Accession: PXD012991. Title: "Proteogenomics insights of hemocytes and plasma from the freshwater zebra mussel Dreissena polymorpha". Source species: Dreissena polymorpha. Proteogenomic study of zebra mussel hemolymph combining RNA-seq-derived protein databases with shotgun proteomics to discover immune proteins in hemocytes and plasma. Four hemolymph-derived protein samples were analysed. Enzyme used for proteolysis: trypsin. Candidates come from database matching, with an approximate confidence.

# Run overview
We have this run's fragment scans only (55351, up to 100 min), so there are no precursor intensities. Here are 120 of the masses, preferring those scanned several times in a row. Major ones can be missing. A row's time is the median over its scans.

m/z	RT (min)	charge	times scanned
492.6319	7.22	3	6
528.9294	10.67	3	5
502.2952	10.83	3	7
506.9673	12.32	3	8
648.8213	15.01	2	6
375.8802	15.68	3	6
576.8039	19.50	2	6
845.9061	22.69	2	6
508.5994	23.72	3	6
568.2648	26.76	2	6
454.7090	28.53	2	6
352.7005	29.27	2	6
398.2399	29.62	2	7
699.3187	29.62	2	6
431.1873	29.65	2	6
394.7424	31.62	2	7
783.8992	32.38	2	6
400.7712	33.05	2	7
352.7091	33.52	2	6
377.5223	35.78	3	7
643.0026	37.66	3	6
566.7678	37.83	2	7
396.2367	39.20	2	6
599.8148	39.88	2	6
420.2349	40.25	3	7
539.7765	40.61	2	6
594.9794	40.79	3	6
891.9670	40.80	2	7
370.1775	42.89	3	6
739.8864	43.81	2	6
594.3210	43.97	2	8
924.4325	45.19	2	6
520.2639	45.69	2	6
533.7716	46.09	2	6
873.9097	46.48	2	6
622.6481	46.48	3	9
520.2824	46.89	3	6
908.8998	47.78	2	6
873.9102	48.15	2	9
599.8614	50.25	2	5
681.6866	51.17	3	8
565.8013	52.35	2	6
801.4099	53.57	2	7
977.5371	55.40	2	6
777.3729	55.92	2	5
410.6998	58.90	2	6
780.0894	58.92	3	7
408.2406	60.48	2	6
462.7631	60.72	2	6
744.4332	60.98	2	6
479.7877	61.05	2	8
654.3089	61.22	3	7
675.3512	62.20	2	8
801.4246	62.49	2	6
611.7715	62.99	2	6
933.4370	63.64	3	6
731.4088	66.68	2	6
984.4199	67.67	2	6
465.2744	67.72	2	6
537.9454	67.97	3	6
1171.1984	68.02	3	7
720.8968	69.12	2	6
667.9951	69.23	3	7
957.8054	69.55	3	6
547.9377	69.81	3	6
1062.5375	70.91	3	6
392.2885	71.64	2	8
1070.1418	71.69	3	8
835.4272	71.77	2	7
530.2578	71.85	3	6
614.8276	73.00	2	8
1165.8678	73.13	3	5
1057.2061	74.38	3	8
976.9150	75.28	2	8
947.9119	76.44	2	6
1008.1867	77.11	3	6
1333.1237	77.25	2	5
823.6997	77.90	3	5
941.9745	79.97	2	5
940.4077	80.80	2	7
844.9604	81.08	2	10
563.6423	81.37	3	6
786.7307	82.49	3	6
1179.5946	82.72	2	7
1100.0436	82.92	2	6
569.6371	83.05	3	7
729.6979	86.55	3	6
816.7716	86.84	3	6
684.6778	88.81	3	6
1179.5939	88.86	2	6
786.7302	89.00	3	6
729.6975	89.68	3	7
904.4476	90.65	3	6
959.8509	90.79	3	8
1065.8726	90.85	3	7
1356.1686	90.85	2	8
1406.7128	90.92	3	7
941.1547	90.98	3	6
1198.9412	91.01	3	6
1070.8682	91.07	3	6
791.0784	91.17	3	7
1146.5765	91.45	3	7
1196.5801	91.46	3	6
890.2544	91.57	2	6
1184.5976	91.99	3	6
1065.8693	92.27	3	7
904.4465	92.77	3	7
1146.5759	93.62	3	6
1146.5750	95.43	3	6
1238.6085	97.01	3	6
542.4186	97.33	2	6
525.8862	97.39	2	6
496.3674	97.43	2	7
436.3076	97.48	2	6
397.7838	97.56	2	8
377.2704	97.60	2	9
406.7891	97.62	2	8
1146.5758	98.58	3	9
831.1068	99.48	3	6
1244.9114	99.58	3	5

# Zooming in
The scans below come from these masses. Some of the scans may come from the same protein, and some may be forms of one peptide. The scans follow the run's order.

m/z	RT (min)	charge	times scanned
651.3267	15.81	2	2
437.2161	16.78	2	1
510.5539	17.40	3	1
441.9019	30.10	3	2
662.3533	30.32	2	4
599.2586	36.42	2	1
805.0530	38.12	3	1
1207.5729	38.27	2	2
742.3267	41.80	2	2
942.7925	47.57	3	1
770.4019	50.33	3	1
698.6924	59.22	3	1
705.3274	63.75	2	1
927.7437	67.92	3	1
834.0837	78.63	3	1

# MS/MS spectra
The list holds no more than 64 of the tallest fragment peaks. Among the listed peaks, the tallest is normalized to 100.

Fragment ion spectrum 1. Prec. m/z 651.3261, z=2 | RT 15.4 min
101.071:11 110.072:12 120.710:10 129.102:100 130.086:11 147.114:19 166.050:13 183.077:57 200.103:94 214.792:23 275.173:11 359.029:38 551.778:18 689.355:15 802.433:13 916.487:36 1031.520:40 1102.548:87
Candidate: AQADNLEREGAK
Match confidence: 99%
Source protein: Apple domain-containing protein (DPMN_062230, A0A9D4C9F4)
Fragment assignments:
101.071 11 imm Q
110.072 12 none
120.710 10 none
129.102 100 y1-H2O
130.086 11 y1-NH3
147.114 19 y1
166.050 13 none
183.077 57 b2-NH3
200.103 94 b2
214.792 23 none
275.173 11 y3
359.029 38 none
551.778 18 y10(2+)
689.355 15 y6
802.433 13 y7
916.487 36 y8
1031.520 40 y9
1102.548 87 y10

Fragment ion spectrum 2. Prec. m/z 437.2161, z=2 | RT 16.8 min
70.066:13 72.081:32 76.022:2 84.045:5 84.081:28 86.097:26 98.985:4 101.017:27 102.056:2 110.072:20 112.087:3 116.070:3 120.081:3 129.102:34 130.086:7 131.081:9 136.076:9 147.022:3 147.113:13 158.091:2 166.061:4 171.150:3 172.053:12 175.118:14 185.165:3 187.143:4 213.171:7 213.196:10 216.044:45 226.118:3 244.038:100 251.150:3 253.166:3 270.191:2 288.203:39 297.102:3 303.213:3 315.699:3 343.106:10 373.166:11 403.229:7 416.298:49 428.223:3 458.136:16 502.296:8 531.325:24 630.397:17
Candidate: [-17.0265]-QAC[+57.0215]DLKR
Match confidence: 50%
Source protein: Uncharacterized protein (DPMN_138344, A0A9D4JJQ9), if the peptide is right
Fragment assignments:
70.066 13 none
72.081 32 none
76.022 2 none
84.045 5 a1
84.081 28 imm K-NH3
86.097 26 imm L/I
98.985 4 none
101.017 27 none
102.056 2 none
110.072 20 none
112.087 3 imm R-NH3
116.070 3 none
120.081 3 none
129.102 34 none
130.086 7 none
131.081 9 none
136.076 9 none
147.022 3 none
147.113 13 none
158.091 2 y1-NH3
166.061 4 none
171.150 3 none
172.053 12 none
175.118 14 y1
185.165 3 none
187.143 4 none
213.171 7 none
213.196 10 none
216.044 45 none
226.118 3 none
244.038 100 none
251.150 3 none
253.166 3 none
270.191 2 none
288.203 39 none
297.102 3 none
303.213 3 y2
315.699 3 none
343.106 10 b3
373.166 11 none
403.229 7 none
416.298 49 y3
428.223 3 none
458.136 16 b4
502.296 8 none
531.325 24 y4
630.397 17 none

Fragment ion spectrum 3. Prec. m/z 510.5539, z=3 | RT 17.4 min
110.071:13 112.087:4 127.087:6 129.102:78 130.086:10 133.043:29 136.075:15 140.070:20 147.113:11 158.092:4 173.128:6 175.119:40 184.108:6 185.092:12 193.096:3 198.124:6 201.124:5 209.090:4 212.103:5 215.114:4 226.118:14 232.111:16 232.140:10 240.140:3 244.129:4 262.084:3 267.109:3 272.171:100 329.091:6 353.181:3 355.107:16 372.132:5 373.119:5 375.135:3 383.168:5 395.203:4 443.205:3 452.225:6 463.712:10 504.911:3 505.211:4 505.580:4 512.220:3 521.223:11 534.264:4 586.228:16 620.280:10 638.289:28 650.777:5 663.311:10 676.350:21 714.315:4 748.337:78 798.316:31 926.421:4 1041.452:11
Candidate: QTC[+57.0215]VDKC[+57.0215]EGGYGR
Match confidence: 99%
Source protein: Apple domain-containing protein (DPMN_062230, A0A9D4C9F4)
Fragment assignments:
110.071 13 none
112.087 4 imm R-NH3
127.087 6 none
129.102 78 none
130.086 10 none
133.043 29 imm C(cam)
136.075 15 imm Y
140.070 20 none
147.113 11 none
158.092 4 y1-NH3
173.128 6 none
175.119 40 y1
184.108 6 none
185.092 12 none
193.096 3 none
198.124 6 none
201.124 5 none
209.090 4 none
212.103 5 b2-H2O
215.114 4 y2-NH3
226.118 14 none
232.111 16 none
232.140 10 y2
240.140 3 none
244.129 4 none
262.084 3 none
267.109 3 none
272.171 100 none
329.091 6 none
353.181 3 none
355.107 16 none
372.132 5 b3-H2O
373.119 5 b3-NH3
375.135 3 int(C[+57.0215]VD)
383.168 5 none
395.203 4 y3
443.205 3 none
452.225 6 y4
463.712 10 y8(2+)
504.911 3 none
505.211 4 none
505.580 4 none
512.220 3 y9-H2O(2+)
521.223 11 y9(2+)
534.264 4 none
586.228 16 b5-H2O
620.280 10 y6-H2O
638.289 28 y6
650.777 5 y11(2+)
663.311 10 none
676.350 21 none
714.315 4 b6-H2O
748.337 78 none
798.316 31 y7
926.421 4 y8
1041.452 11 y9

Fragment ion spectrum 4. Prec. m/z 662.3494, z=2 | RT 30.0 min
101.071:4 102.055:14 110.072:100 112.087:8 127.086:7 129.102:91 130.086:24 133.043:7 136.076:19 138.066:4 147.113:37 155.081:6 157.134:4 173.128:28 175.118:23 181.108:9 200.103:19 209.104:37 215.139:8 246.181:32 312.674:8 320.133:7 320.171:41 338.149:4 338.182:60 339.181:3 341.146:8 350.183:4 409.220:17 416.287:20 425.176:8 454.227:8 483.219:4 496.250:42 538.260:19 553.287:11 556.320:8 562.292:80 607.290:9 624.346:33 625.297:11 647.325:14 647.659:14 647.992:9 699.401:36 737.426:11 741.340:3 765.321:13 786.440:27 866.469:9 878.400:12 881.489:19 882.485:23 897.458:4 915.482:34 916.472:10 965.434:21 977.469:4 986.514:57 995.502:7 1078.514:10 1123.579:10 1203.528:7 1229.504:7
Candidate: SIHAESPGEGIVK
Match confidence: 99%
Source protein: UspA domain-containing protein (DPMN_016795, A0A9D4S5V4)
Fragment assignments:
101.071 4 none
102.055 14 imm E
110.072 100 imm H
112.087 8 none
127.086 7 int(PG-CO)
129.102 91 y1-H2O
130.086 24 y1-NH3
133.043 7 none
136.076 19 none
138.066 4 none
147.113 37 y1
155.081 6 int(PG)
157.134 4 none
173.128 28 a2
175.118 23 none
181.108 9 int(HA-CO)
200.103 19 none
209.104 37 int(HA)
215.139 8 none
246.181 32 y2
312.674 8 none
320.133 7 int(HAE-H2O)
320.171 41 b3-H2O
338.149 4 int(HAE)
338.182 60 b3
339.181 3 none
341.146 8 int(PGEG)
350.183 4 none
409.220 17 b4
416.287 20 y4
425.176 8 int(HAES)
454.227 8 int(PGEGI)
483.219 4 b10(2+)
496.250 42 none
538.260 19 b5
553.287 11 y11-H2O(2+)
556.320 8 none
562.292 80 y11(2+)
607.290 9 b6-H2O
624.346 33 none
625.297 11 b6
647.325 14 none
647.659 14 none
647.992 9 none
699.401 36 y7
737.426 11 none
741.340 3 none
765.321 13 none
786.440 27 y8
866.469 9 none
878.400 12 none
881.489 19 none
882.485 23 none
897.458 4 y9-H2O
915.482 34 y9
916.472 10 none
965.434 21 b10
977.469 4 none
986.514 57 y10
995.502 7 none
1078.514 10 b11
1123.579 10 y11
1203.528 7 none
1229.504 7 none

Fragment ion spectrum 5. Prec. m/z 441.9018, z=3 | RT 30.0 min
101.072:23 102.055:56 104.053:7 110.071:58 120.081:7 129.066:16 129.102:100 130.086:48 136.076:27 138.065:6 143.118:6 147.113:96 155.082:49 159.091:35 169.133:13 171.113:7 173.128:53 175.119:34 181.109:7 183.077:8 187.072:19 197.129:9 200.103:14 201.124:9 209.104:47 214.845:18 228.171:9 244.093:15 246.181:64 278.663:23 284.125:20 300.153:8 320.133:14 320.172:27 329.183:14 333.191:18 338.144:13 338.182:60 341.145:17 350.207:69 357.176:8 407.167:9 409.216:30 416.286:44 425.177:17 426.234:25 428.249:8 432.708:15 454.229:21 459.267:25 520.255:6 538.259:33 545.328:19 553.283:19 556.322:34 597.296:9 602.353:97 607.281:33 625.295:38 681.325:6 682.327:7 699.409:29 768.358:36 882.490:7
The same neutral mass as scan 4, at another charge and at about the same time. Recurring here: that scan's b3, b4, b5, b6, y1, y2, y4 and y7.
Candidate: SIHAESPGEGIVK
Match confidence: 99%
Source protein: UspA domain-containing protein (DPMN_016795, A0A9D4S5V4)
Fragment assignments:
101.072 23 none
102.055 56 imm E
104.053 7 none
110.071 58 imm H
120.081 7 none
129.066 16 none
129.102 100 y1-H2O
130.086 48 y1-NH3
136.076 27 none
138.065 6 none
143.118 6 int(GI-CO)
147.113 96 y1
155.082 49 int(PG)
159.091 35 none
169.133 13 none
171.113 7 int(GI)
173.128 53 a2
175.119 34 none
181.109 7 int(HA-CO)
183.077 8 none
187.072 19 int(GE)
197.129 9 none
200.103 14 none
201.124 9 b2
209.104 47 int(HA)
214.845 18 none
228.171 9 y2-H2O
244.093 15 int(GEG)
246.181 64 y2
278.663 23 none
284.125 20 int(PGE)
300.153 8 int(EGI)
320.133 14 int(HAE-H2O)
320.172 27 b3-H2O
329.183 14 none
333.191 18 none
338.144 13 int(HAE)
338.182 60 b3
341.145 17 int(PGEG)
350.207 69 y7(2+)
357.176 8 int(GEGI)
407.167 9 none
409.216 30 b4
416.286 44 y4
425.177 17 int(HAES)
426.234 25 none
428.249 8 none
432.708 15 none
454.229 21 int(PGEGI)
459.267 25 none
520.255 6 b5-H2O
538.259 33 b5
545.328 19 y5
553.283 19 y11-H2O(2+)
556.322 34 none
597.296 9 a6
602.353 97 y6
607.281 33 b6-H2O
625.295 38 b6
681.325 6 none
682.327 7 none
699.409 29 y7
768.358 36 none
882.490 7 none

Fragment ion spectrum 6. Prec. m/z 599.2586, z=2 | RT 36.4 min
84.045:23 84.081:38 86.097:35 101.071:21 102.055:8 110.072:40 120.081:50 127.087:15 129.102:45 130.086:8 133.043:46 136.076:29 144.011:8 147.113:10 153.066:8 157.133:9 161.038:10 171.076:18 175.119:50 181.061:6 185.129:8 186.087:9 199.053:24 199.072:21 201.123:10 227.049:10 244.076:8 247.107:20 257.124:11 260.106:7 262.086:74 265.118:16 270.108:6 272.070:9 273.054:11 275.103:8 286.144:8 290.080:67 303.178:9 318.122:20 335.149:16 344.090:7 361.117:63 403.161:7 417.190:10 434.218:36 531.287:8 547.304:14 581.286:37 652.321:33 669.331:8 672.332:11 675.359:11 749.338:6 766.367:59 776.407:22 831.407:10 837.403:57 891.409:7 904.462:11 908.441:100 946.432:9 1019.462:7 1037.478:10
Candidate: C[+57.0215]EAANAFVC[+57.0215]R
Match confidence: 99%
Source protein: Apple domain-containing protein (DPMN_062230, A0A9D4C9F4)
Fragment assignments:
84.045 23 imm E-H2O
84.081 38 none
86.097 35 none
101.071 21 none
102.055 8 imm E
110.072 40 none
120.081 50 imm F
127.087 15 none
129.102 45 none
130.086 8 none
133.043 46 a1
136.076 29 none
144.011 8 none
147.113 10 none
153.066 8 none
157.133 9 none
161.038 10 none
171.076 18 none
175.119 50 y1
181.061 6 none
185.129 8 none
186.087 9 int(AN)
199.053 24 none
199.072 21 none
201.123 10 none
227.049 10 none
244.076 8 none
247.107 20 none
257.124 11 int(AAN)
260.106 7 int(VC[+57.0215])
262.086 74 a2
265.118 16 none
270.108 6 none
272.070 9 b2-H2O
273.054 11 none
275.103 8 none
286.144 8 none
290.080 67 b2
303.178 9 none
318.122 20 y2-NH3
335.149 16 y2
344.090 7 none
361.117 63 b3
403.161 7 none
417.190 10 y3-NH3
434.218 36 y3
531.287 8 none
547.304 14 none
581.286 37 y4
652.321 33 y5
669.331 8 none
672.332 11 none
675.359 11 none
749.338 6 y6-NH3
766.367 59 y6
776.407 22 none
831.407 10 none
837.403 57 y7
891.409 7 y8-NH3
904.462 11 none
908.441 100 y8
946.432 9 none
1019.462 7 y9-H2O
1037.478 10 y9

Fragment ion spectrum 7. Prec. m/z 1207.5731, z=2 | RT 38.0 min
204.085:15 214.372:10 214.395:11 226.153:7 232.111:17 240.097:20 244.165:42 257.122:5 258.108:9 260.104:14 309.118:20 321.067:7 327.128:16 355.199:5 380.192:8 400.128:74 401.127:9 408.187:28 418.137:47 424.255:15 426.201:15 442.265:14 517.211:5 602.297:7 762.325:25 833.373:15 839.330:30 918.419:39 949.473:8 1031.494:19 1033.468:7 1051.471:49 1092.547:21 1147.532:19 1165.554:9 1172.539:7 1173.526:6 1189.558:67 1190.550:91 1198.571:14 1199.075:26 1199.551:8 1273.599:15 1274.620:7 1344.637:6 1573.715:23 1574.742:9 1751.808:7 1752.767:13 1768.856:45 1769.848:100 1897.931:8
Candidate: EQC[+57.0215]VKPVNN[+0.9840]ANQLGVC[+57.0215]C[+57.0215]PTPK
Match confidence: 50%
Could also be: EQC[+57.0215]VKPVN[+0.9840]NANQLGVC[+57.0215]C[+57.0215]PTPK, probability 40%
Source protein: Uncharacterized protein (DPMN_108061, A0A9D4K816)
Fragment assignments under the best match:
204.085 15 none
214.372 10 none
214.395 11 none
226.153 7 y2-H2O
232.111 17 int(C[+57.0215]V-CO)
240.097 20 b2-H2O
244.165 42 y2
257.122 5 none
258.108 9 b2
260.104 14 int(C[+57.0215]V)
309.118 20 none
321.067 7 int(C[+57.0215]C[+57.0215])
327.128 16 none
355.199 5 none
380.192 8 none
400.128 74 b3-H2O
401.127 9 none
408.187 28 none
418.137 47 b3
424.255 15 y4-H2O
426.201 15 int(PVNN[+0.9840])
442.265 14 y4
517.211 5 b4
602.297 7 y5
762.325 25 y6
833.373 15 none
839.330 30 none
918.419 39 y8
949.473 8 y17(2+)
1031.494 19 y9
1033.468 7 none
1051.471 49 none
1092.547 21 none
1147.532 19 none
1165.554 9 none
1172.539 7 none
1173.526 6 none
1189.558 67 none
1190.550 91 none
1198.571 14 p-H2O(2+)
1199.075 26 p-H2O(2+) iso1
1199.551 8 none
1273.599 15 y11
1274.620 7 none
1344.637 6 y12
1573.715 23 y14
1574.742 9 none
1751.808 7 y16-H2O
1752.767 13 none
1768.856 45 none
1769.848 100 y16
1897.931 8 y17

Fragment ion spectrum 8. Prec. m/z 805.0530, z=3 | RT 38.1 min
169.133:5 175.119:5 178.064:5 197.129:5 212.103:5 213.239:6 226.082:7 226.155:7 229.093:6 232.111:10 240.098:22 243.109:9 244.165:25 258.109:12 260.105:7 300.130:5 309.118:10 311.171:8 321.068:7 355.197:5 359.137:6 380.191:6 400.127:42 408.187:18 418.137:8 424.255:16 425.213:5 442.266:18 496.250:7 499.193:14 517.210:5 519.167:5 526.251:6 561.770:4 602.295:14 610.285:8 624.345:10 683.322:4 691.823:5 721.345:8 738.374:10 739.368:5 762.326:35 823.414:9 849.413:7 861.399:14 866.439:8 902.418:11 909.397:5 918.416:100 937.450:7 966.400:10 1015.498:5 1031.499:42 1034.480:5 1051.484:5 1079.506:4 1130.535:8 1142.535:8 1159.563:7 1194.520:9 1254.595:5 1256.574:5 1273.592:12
Candidate: EQC[+57.0215]VKPVNNANQLGVC[+57.0215]C[+57.0215]PTPK
Match confidence: 99%
Source protein: Uncharacterized protein (DPMN_108061, A0A9D4K816)
Fragment assignments:
169.133 5 int(PV-CO)
175.119 5 none
178.064 5 none
197.129 5 int(PV)
212.103 5 none
213.239 6 none
226.082 7 none
226.155 7 y2-H2O
229.093 6 int(NN)
232.111 10 int(C[+57.0215]V-CO)
240.098 22 b2-H2O
243.109 9 int(NQ)
244.165 25 y2
258.109 12 b2
260.105 7 int(C[+57.0215]V)
300.130 5 int(NNA)
309.118 10 none
311.171 8 int(PVN)
321.068 7 int(C[+57.0215]C[+57.0215])
355.197 5 none
359.137 6 int(C[+57.0215]PT)
380.191 6 none
400.127 42 b3-H2O
408.187 18 none
418.137 8 b3
424.255 16 y4-H2O
425.213 5 int(PVNN)
442.266 18 y4
496.250 7 int(PVNNA)
499.193 14 b4-H2O
517.210 5 b4
519.167 5 int(C[+57.0215]C[+57.0215]PT)
526.251 6 b9-H2O(2+)
561.770 4 b10-H2O(2+)
602.295 14 y5
610.285 8 none
624.345 10 none
683.322 4 b12-NH3(2+)
691.823 5 b12(2+)
721.345 8 none
738.374 10 none
739.368 5 b13-H2O(2+)
762.326 35 y6
823.414 9 b7-H2O
849.413 7 none
861.399 14 y7
866.439 8 none
902.418 11 none
909.397 5 none
918.416 100 y8
937.450 7 b8-H2O
966.400 10 none
1015.498 5 none
1031.499 42 y9
1034.480 5 none
1051.484 5 b9-H2O
1079.506 4 none
1130.535 8 none
1142.535 8 y20(2+)
1159.563 7 y10
1194.520 9 none
1254.595 5 b11
1256.574 5 y11-NH3
1273.592 12 y11

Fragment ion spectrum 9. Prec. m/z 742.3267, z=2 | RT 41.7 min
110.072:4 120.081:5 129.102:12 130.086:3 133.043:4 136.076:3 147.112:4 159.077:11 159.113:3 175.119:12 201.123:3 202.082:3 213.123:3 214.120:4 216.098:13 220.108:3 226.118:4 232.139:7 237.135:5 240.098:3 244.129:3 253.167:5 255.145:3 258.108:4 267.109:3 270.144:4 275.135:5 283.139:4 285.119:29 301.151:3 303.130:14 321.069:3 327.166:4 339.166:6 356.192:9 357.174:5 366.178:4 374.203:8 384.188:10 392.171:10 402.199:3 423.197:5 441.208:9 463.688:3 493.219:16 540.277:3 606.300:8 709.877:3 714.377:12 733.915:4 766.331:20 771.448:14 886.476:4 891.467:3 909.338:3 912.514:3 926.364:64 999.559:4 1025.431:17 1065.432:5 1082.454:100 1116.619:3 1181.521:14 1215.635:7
Candidate: TGGSVGVC[+57.0215]C[+57.0215]LTC[+57.0215]GR
Match confidence: 99%
Source protein: Uncharacterized protein (DPMN_108061, A0A9D4K816)
Fragment assignments:
110.072 4 none
120.081 5 none
129.102 12 none
130.086 3 none
133.043 4 imm C(cam)
136.076 3 none
147.112 4 none
159.077 11 b2
159.113 3 none
175.119 12 y1
201.123 3 none
202.082 3 int(GGS)
213.123 3 none
214.120 4 none
216.098 13 b3
220.108 3 none
226.118 4 int(GSV-H2O)
232.139 7 y2
237.135 5 none
240.098 3 none
244.129 3 int(GSV)
253.167 5 none
255.145 3 none
258.108 4 none
267.109 3 none
270.144 4 none
275.135 5 a4
283.139 4 none
285.119 29 b4-H2O
301.151 3 int(GGSV)
303.130 14 b4
321.069 3 int(C[+57.0215]C[+57.0215])
327.166 4 none
339.166 6 none
356.192 9 none
357.174 5 none
366.178 4 none
374.203 8 a5
384.188 10 b5-H2O
392.171 10 y3
402.199 3 b5
423.197 5 none
441.208 9 b6-H2O
463.688 3 y7(2+)
493.219 16 y4
540.277 3 b7-H2O
606.300 8 y5
709.877 3 none
714.377 12 none
733.915 4 none
766.331 20 y6
771.448 14 none
886.476 4 none
891.467 3 none
909.338 3 y7-NH3
912.514 3 none
926.364 64 y7
999.559 4 none
1025.431 17 y8
1065.432 5 y9-NH3
1082.454 100 y9
1116.619 3 none
1181.521 14 y10
1215.635 7 none

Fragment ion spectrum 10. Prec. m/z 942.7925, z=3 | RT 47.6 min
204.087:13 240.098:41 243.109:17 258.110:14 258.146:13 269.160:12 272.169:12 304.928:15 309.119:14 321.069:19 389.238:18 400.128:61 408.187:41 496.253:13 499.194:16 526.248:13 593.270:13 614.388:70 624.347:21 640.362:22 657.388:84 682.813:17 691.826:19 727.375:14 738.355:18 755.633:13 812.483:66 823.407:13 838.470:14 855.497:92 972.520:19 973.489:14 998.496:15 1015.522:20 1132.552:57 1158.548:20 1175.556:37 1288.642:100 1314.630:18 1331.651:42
Candidate: EQC[+57.0215]VKPVNNANQLGVC[+57.0215]C[+57.0215]PTPK[+43.0058]LEK
Match confidence: 40%
Source protein: Uncharacterized protein (DPMN_108061, A0A9D4K816), if the peptide is right
Fragment assignments:
204.087 13 none
240.098 41 b2-H2O
243.109 17 int(NQ)
258.110 14 b2
258.146 13 y2-H2O
269.160 12 int(PK[+43.0058])
272.169 12 none
304.928 15 none
309.119 14 none
321.069 19 int(C[+57.0215]C[+57.0215])
389.238 18 y3
400.128 61 b3-H2O
408.187 41 none
496.253 13 int(PVNNA)
499.194 16 b4-H2O
526.248 13 b9-H2O(2+)
593.270 13 none
614.388 70 none
624.347 21 none
640.362 22 y5-NH3
657.388 84 y5
682.813 17 b12-H2O(2+)
691.826 19 b12(2+)
727.375 14 none
738.355 18 none
755.633 13 none
812.483 66 none
823.407 13 b7-H2O
838.470 14 y7-NH3
855.497 92 y7
972.520 19 none
973.489 14 none
998.496 15 y8-NH3
1015.522 20 y8
1132.552 57 none
1158.548 20 y9-NH3
1175.556 37 y9
1288.642 100 none
1314.630 18 y11-NH3
1331.651 42 y11

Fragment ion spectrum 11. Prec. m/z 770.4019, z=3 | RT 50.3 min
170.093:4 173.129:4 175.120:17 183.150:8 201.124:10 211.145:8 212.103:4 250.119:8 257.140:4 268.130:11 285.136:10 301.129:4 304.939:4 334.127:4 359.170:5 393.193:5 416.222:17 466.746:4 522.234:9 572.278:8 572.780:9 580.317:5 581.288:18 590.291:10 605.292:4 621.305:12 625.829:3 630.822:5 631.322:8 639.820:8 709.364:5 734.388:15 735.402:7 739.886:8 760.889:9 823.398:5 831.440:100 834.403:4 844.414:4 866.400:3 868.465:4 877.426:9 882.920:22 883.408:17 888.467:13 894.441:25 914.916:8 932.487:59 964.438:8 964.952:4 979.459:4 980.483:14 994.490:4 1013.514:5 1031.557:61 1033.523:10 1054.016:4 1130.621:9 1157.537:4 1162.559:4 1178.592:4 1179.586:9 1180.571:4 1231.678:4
Candidate: SKHQVENAPSTVVTPLVEMSR
Match confidence: 99%
Source protein: Uncharacterized protein (DPMN_154559, A0A9D4J5U4)
Fragment assignments:
170.093 4 none
173.129 4 int(TV-CO)
175.120 17 y1
183.150 8 int(PL-CO)
201.124 10 int(TV)
211.145 8 int(PL)
212.103 4 none
250.119 8 none
257.140 4 none
268.130 11 none
285.136 10 none
301.129 4 none
304.939 4 none
334.127 4 none
359.170 5 none
393.193 5 y3
416.222 17 y7(2+)
466.746 4 y8(2+)
522.234 9 y4
572.278 8 none
572.780 9 none
580.317 5 b5
581.288 18 b11-H2O(2+)
590.291 10 b11(2+)
605.292 4 none
621.305 12 y5
625.829 3 none
630.822 5 b12-H2O(2+)
631.322 8 b12-NH3(2+)
639.820 8 b12(2+)
709.364 5 b6
734.388 15 y6
735.402 7 none
739.886 8 b14(2+)
760.889 9 none
823.398 5 b7
831.440 100 y7
834.403 4 none
844.414 4 none
866.400 3 none
868.465 4 none
877.426 9 b8-NH3
882.920 22 none
883.408 17 none
888.467 13 none
894.441 25 b8
914.916 8 none
932.487 59 y8
964.438 8 none
964.952 4 none
979.459 4 none
980.483 14 none
994.490 4 none
1013.514 5 none
1031.557 61 y9
1033.523 10 none
1054.016 4 none
1130.621 9 y10
1157.537 4 none
1162.559 4 b11-NH3
1178.592 4 none
1179.586 9 b11
1180.571 4 none
1231.678 4 y11

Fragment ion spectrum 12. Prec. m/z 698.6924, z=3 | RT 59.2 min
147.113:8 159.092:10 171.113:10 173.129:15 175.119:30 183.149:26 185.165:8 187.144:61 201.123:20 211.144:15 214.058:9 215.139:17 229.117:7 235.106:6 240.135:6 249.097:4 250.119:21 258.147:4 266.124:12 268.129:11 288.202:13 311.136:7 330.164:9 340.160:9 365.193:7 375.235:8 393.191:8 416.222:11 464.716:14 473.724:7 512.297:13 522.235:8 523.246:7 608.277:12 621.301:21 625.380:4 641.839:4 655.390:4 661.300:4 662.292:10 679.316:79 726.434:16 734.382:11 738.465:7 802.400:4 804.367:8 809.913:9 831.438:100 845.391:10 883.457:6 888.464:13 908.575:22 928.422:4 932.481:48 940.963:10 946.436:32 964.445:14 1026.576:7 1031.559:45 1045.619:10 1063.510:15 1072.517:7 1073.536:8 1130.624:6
Relative to scan 11, this peptide measures about 215.13 Da lighter. Recurring here: scan 11's y4, y5, y6, y7, y7(2+), y8, y9 and y10. Moved by the same mass: that scan's b5 to 365.193 (b3 here), b7 to 608.277 (b5 here), b8 to 679.316 (b6 here), b11 to 964.445 (b9 here).
Candidate: HQVENAPSTVVTPLVEMSR
Match confidence: 99%
Source protein: Uncharacterized protein (DPMN_154559, A0A9D4J5U4)
Fragment assignments:
147.113 8 none
159.092 10 none
171.113 10 none
173.129 15 int(TV-CO)
175.119 30 y1
183.149 26 int(PL-CO)
185.165 8 none
187.144 61 none
201.123 20 int(TV)
211.144 15 int(PL)
214.058 9 none
215.139 17 none
229.117 7 int(VE)
235.106 6 none
240.135 6 none
249.097 4 b2-NH3
250.119 21 none
258.147 4 none
266.124 12 b2
268.129 11 none
288.202 13 none
311.136 7 none
330.164 9 none
340.160 9 b6(2+)
365.193 7 b3
375.235 8 none
393.191 8 y3
416.222 11 y7(2+)
464.716 14 none
473.724 7 b9-H2O(2+)
512.297 13 none
522.235 8 y4
523.246 7 none
608.277 12 b5
621.301 21 y5
625.380 4 none
641.839 4 none
655.390 4 none
661.300 4 b6-H2O
662.292 10 b6-NH3
679.316 79 b6
726.434 16 none
734.382 11 y6
738.465 7 none
802.400 4 none
804.367 8 none
809.913 9 none
831.438 100 y7
845.391 10 b8-H2O
883.457 6 none
888.464 13 none
908.575 22 none
928.422 4 none
932.481 48 y8
940.963 10 none
946.436 32 b9-H2O
964.445 14 b9
1026.576 7 none
1031.559 45 y9
1045.619 10 none
1063.510 15 b10
1072.517 7 none
1073.536 8 none
1130.624 6 y10

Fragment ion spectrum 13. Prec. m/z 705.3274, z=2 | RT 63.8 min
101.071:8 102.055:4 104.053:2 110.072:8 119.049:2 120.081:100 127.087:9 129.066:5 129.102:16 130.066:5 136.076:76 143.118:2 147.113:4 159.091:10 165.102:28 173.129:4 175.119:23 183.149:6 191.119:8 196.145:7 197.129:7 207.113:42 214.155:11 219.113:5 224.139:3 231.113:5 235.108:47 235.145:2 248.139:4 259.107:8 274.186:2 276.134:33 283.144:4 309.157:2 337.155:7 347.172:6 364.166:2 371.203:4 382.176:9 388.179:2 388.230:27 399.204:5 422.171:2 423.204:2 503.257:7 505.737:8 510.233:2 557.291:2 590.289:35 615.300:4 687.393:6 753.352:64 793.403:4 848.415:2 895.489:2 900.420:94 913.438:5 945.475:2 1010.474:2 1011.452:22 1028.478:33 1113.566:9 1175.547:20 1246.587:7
Candidate: YAFQFYSDNVR
Match confidence: 99%
Source protein: UspA domain-containing protein (DPMN_016795, A0A9D4S5V4)
Fragment assignments:
101.071 8 imm Q
102.055 4 none
104.053 2 none
110.072 8 none
119.049 2 none
120.081 100 imm F
127.087 9 none
129.066 5 none
129.102 16 none
130.066 5 none
136.076 76 imm Y
143.118 2 none
147.113 4 none
159.091 10 none
165.102 28 none
173.129 4 none
175.119 23 y1
183.149 6 none
191.119 8 int(AF-CO)
196.145 7 none
197.129 7 none
207.113 42 a2
214.155 11 none
219.113 5 int(AF)
224.139 3 none
231.113 5 none
235.108 47 b2
235.145 2 none
248.139 4 int(FQ-CO)
259.107 8 none
274.186 2 y2
276.134 33 int(FQ)
283.144 4 none
309.157 2 none
337.155 7 none
347.172 6 int(AFQ)
364.166 2 b3-H2O
371.203 4 y3-NH3
382.176 9 b3
388.179 2 none
388.230 27 y3
399.204 5 none
422.171 2 none
423.204 2 int(FQF)
503.257 7 y4
505.737 8 y8-H2O(2+)
510.233 2 b4
557.291 2 none
590.289 35 y5
615.300 4 none
687.393 6 none
753.352 64 y6
793.403 4 none
848.415 2 none
895.489 2 none
900.420 94 y7
913.438 5 none
945.475 2 none
1010.474 2 y8-H2O
1011.452 22 y8-NH3
1028.478 33 y8
1113.566 9 none
1175.547 20 y9
1246.587 7 y10

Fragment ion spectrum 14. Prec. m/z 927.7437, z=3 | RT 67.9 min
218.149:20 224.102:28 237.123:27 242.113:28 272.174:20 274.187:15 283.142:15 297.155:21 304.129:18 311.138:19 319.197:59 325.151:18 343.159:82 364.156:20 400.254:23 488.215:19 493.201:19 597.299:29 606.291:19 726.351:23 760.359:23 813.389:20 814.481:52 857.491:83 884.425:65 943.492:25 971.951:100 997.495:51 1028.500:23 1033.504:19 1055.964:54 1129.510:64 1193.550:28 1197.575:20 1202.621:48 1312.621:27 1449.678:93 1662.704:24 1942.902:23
Candidate: GTTTYFSSNC[+57.0215]NVHDAEIASEFMTAK
Match confidence: 99%
Source protein: Dipeptidyl peptidase 3 (DPMN_086530, A0A9D4QVA4)
Fragment assignments:
218.149 20 y2
224.102 28 none
237.123 27 none
242.113 28 b3-H2O
272.174 20 none
274.187 15 none
283.142 15 none
297.155 21 none
304.129 18 none
311.138 19 int(YF)
319.197 59 y3
325.151 18 none
343.159 82 b4-H2O
364.156 20 none
400.254 23 none
488.215 19 none
493.201 19 none
597.299 29 y5
606.291 19 none
726.351 23 y6
760.359 23 none
813.389 20 y7
814.481 52 none
857.491 83 none
884.425 65 y8
943.492 25 none
971.951 100 none
997.495 51 y9
1028.500 23 none
1033.504 19 none
1055.964 54 y19(2+)
1129.510 64 y20(2+)
1193.550 28 none
1197.575 20 y11
1202.621 48 none
1312.621 27 y12
1449.678 93 y13
1662.704 24 none
1942.902 23 none

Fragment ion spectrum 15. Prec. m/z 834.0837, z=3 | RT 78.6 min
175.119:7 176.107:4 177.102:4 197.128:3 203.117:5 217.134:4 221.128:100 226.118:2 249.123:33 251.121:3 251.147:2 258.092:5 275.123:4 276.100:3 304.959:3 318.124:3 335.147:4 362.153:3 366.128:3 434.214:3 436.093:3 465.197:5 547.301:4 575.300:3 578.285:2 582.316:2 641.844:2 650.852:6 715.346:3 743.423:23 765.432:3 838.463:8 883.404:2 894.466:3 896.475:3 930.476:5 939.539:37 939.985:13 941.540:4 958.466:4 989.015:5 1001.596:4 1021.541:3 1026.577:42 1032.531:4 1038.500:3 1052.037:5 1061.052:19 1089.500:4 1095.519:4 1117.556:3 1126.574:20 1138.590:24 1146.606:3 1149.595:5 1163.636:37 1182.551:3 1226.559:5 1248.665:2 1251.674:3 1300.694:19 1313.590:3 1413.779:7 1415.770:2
Candidate: TFMGSVSDYVLHHSPVPVLVC[+57.0215]R
Match confidence: 99%
Source protein: UspA domain-containing protein (DPMN_016795, A0A9D4S5V4)
Fragment assignments:
175.119 7 y1
176.107 4 none
177.102 4 none
197.128 3 int(PV)
203.117 5 none
217.134 4 none
221.128 100 a2
226.118 2 none
249.123 33 b2
251.121 3 none
251.147 2 none
258.092 5 int(MGS-H2O)
275.123 4 int(HH)
276.100 3 int(MGS)
304.959 3 none
318.124 3 y2-NH3
335.147 4 y2
362.153 3 b3-H2O
366.128 3 int(SDY)
434.214 3 y3
436.093 3 none
465.197 5 int(VSDY)
547.301 4 y4
575.300 3 none
578.285 2 none
582.316 2 y10(2+)
641.844 2 y11-H2O(2+)
650.852 6 y11(2+)
715.346 3 none
743.423 23 y6
765.432 3 none
838.463 8 y14(2+)
883.404 2 none
894.466 3 none
896.475 3 none
930.476 5 y16-H2O(2+)
939.539 37 y8
939.985 13 none
941.540 4 none
958.466 4 none
989.015 5 y17(2+)
1001.596 4 none
1021.541 3 none
1026.577 42 y9
1032.531 4 y18(2+)
1038.500 3 none
1052.037 5 y19-H2O(2+)
1061.052 19 y19(2+)
1089.500 4 none
1095.519 4 none
1117.556 3 y20-H2O(2+)
1126.574 20 y20(2+)
1138.590 24 none
1146.606 3 y10-NH3
1149.595 5 none
1163.636 37 y10
1182.551 3 b11-H2O
1226.559 5 none
1248.665 2 none
1251.674 3 none
1300.694 19 y11
1313.590 3 none
1413.779 7 y12
1415.770 2 none
Apparently also in the isolation window: ANTLSHIGLNQVIPFETVIYNR/3 at m/z 833.78, with 894.466 y7; 1021.541 b10; 1138.590 y9; 1149.595 b11; 1248.665 b12; 1251.674 y10

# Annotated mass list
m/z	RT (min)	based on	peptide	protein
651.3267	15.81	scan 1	AQADNLEREGAK	Apple domain-containing protein (A0A9D4C9F4)
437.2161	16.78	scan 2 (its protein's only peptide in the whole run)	[-17.0265]-QAC[+57.0215]DLKR (uncertain)	Uncharacterized protein (A0A9D4JJQ9), if the peptide is right (rests on one peptide)
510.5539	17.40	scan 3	QTC[+57.0215]VDKC[+57.0215]EGGYGR	Apple domain-containing protein (A0A9D4C9F4)
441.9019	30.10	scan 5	SIHAESPGEGIVK	UspA domain-containing protein (A0A9D4S5V4)
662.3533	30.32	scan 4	SIHAESPGEGIVK	UspA domain-containing protein (A0A9D4S5V4)
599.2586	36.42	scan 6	C[+57.0215]EAANAFVC[+57.0215]R	Apple domain-containing protein (A0A9D4C9F4)
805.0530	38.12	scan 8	EQC[+57.0215]VKPVNNANQLGVC[+57.0215]C[+57.0215]PTPK	Uncharacterized protein (A0A9D4K816)
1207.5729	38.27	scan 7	EQC[+57.0215]VKPVNN[+0.9840]ANQLGVC[+57.0215]C[+57.0215]PTPK (site uncertain)	Uncharacterized protein (A0A9D4K816)
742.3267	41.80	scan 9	TGGSVGVC[+57.0215]C[+57.0215]LTC[+57.0215]GR	Uncharacterized protein (A0A9D4K816)
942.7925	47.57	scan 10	EQC[+57.0215]VKPVNNANQLGVC[+57.0215]C[+57.0215]PTPK[+43.0058]LEK (only a guess)	Uncharacterized protein (A0A9D4K816), if the peptide is right
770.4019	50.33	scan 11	SKHQVENAPSTVVTPLVEMSR	Uncharacterized protein (A0A9D4J5U4)
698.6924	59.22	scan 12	HQVENAPSTVVTPLVEMSR	Uncharacterized protein (A0A9D4J5U4)
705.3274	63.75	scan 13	YAFQFYSDNVR	UspA domain-containing protein (A0A9D4S5V4)
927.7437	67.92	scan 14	GTTTYFSSNC[+57.0215]NVHDAEIASEFMTAK	Dipeptidyl peptidase 3 (A0A9D4QVA4)
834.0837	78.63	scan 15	TFMGSVSDYVLHHSPVPVLVC[+57.0215]R	UspA domain-containing protein (A0A9D4S5V4)

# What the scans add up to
- Scans 1, 3 and 6: 3 peptides of Apple domain-containing protein (DPMN_062230, A0A9D4C9F4). These scans cover residues 64-75, 216-228 and 258-267 of its 329 residues.
- Scans 4, 5, 13 and 15: 3 peptides of UspA domain-containing protein (DPMN_016795, A0A9D4S5V4). These scans cover residues 24-34, 102-114 and 137-158 of its 165 residues.
- Scans 7, 8 and 9: 2 peptides of Uncharacterized protein (DPMN_108061, A0A9D4K816). These scans cover residues 133-153 and 280-293 of its 334 residues. Scan 10 may belong here too.
- Scans 11 and 12: 2 peptides of Uncharacterized protein (DPMN_154559, A0A9D4J5U4). These scans cover residues 307-327 of its 370 residues.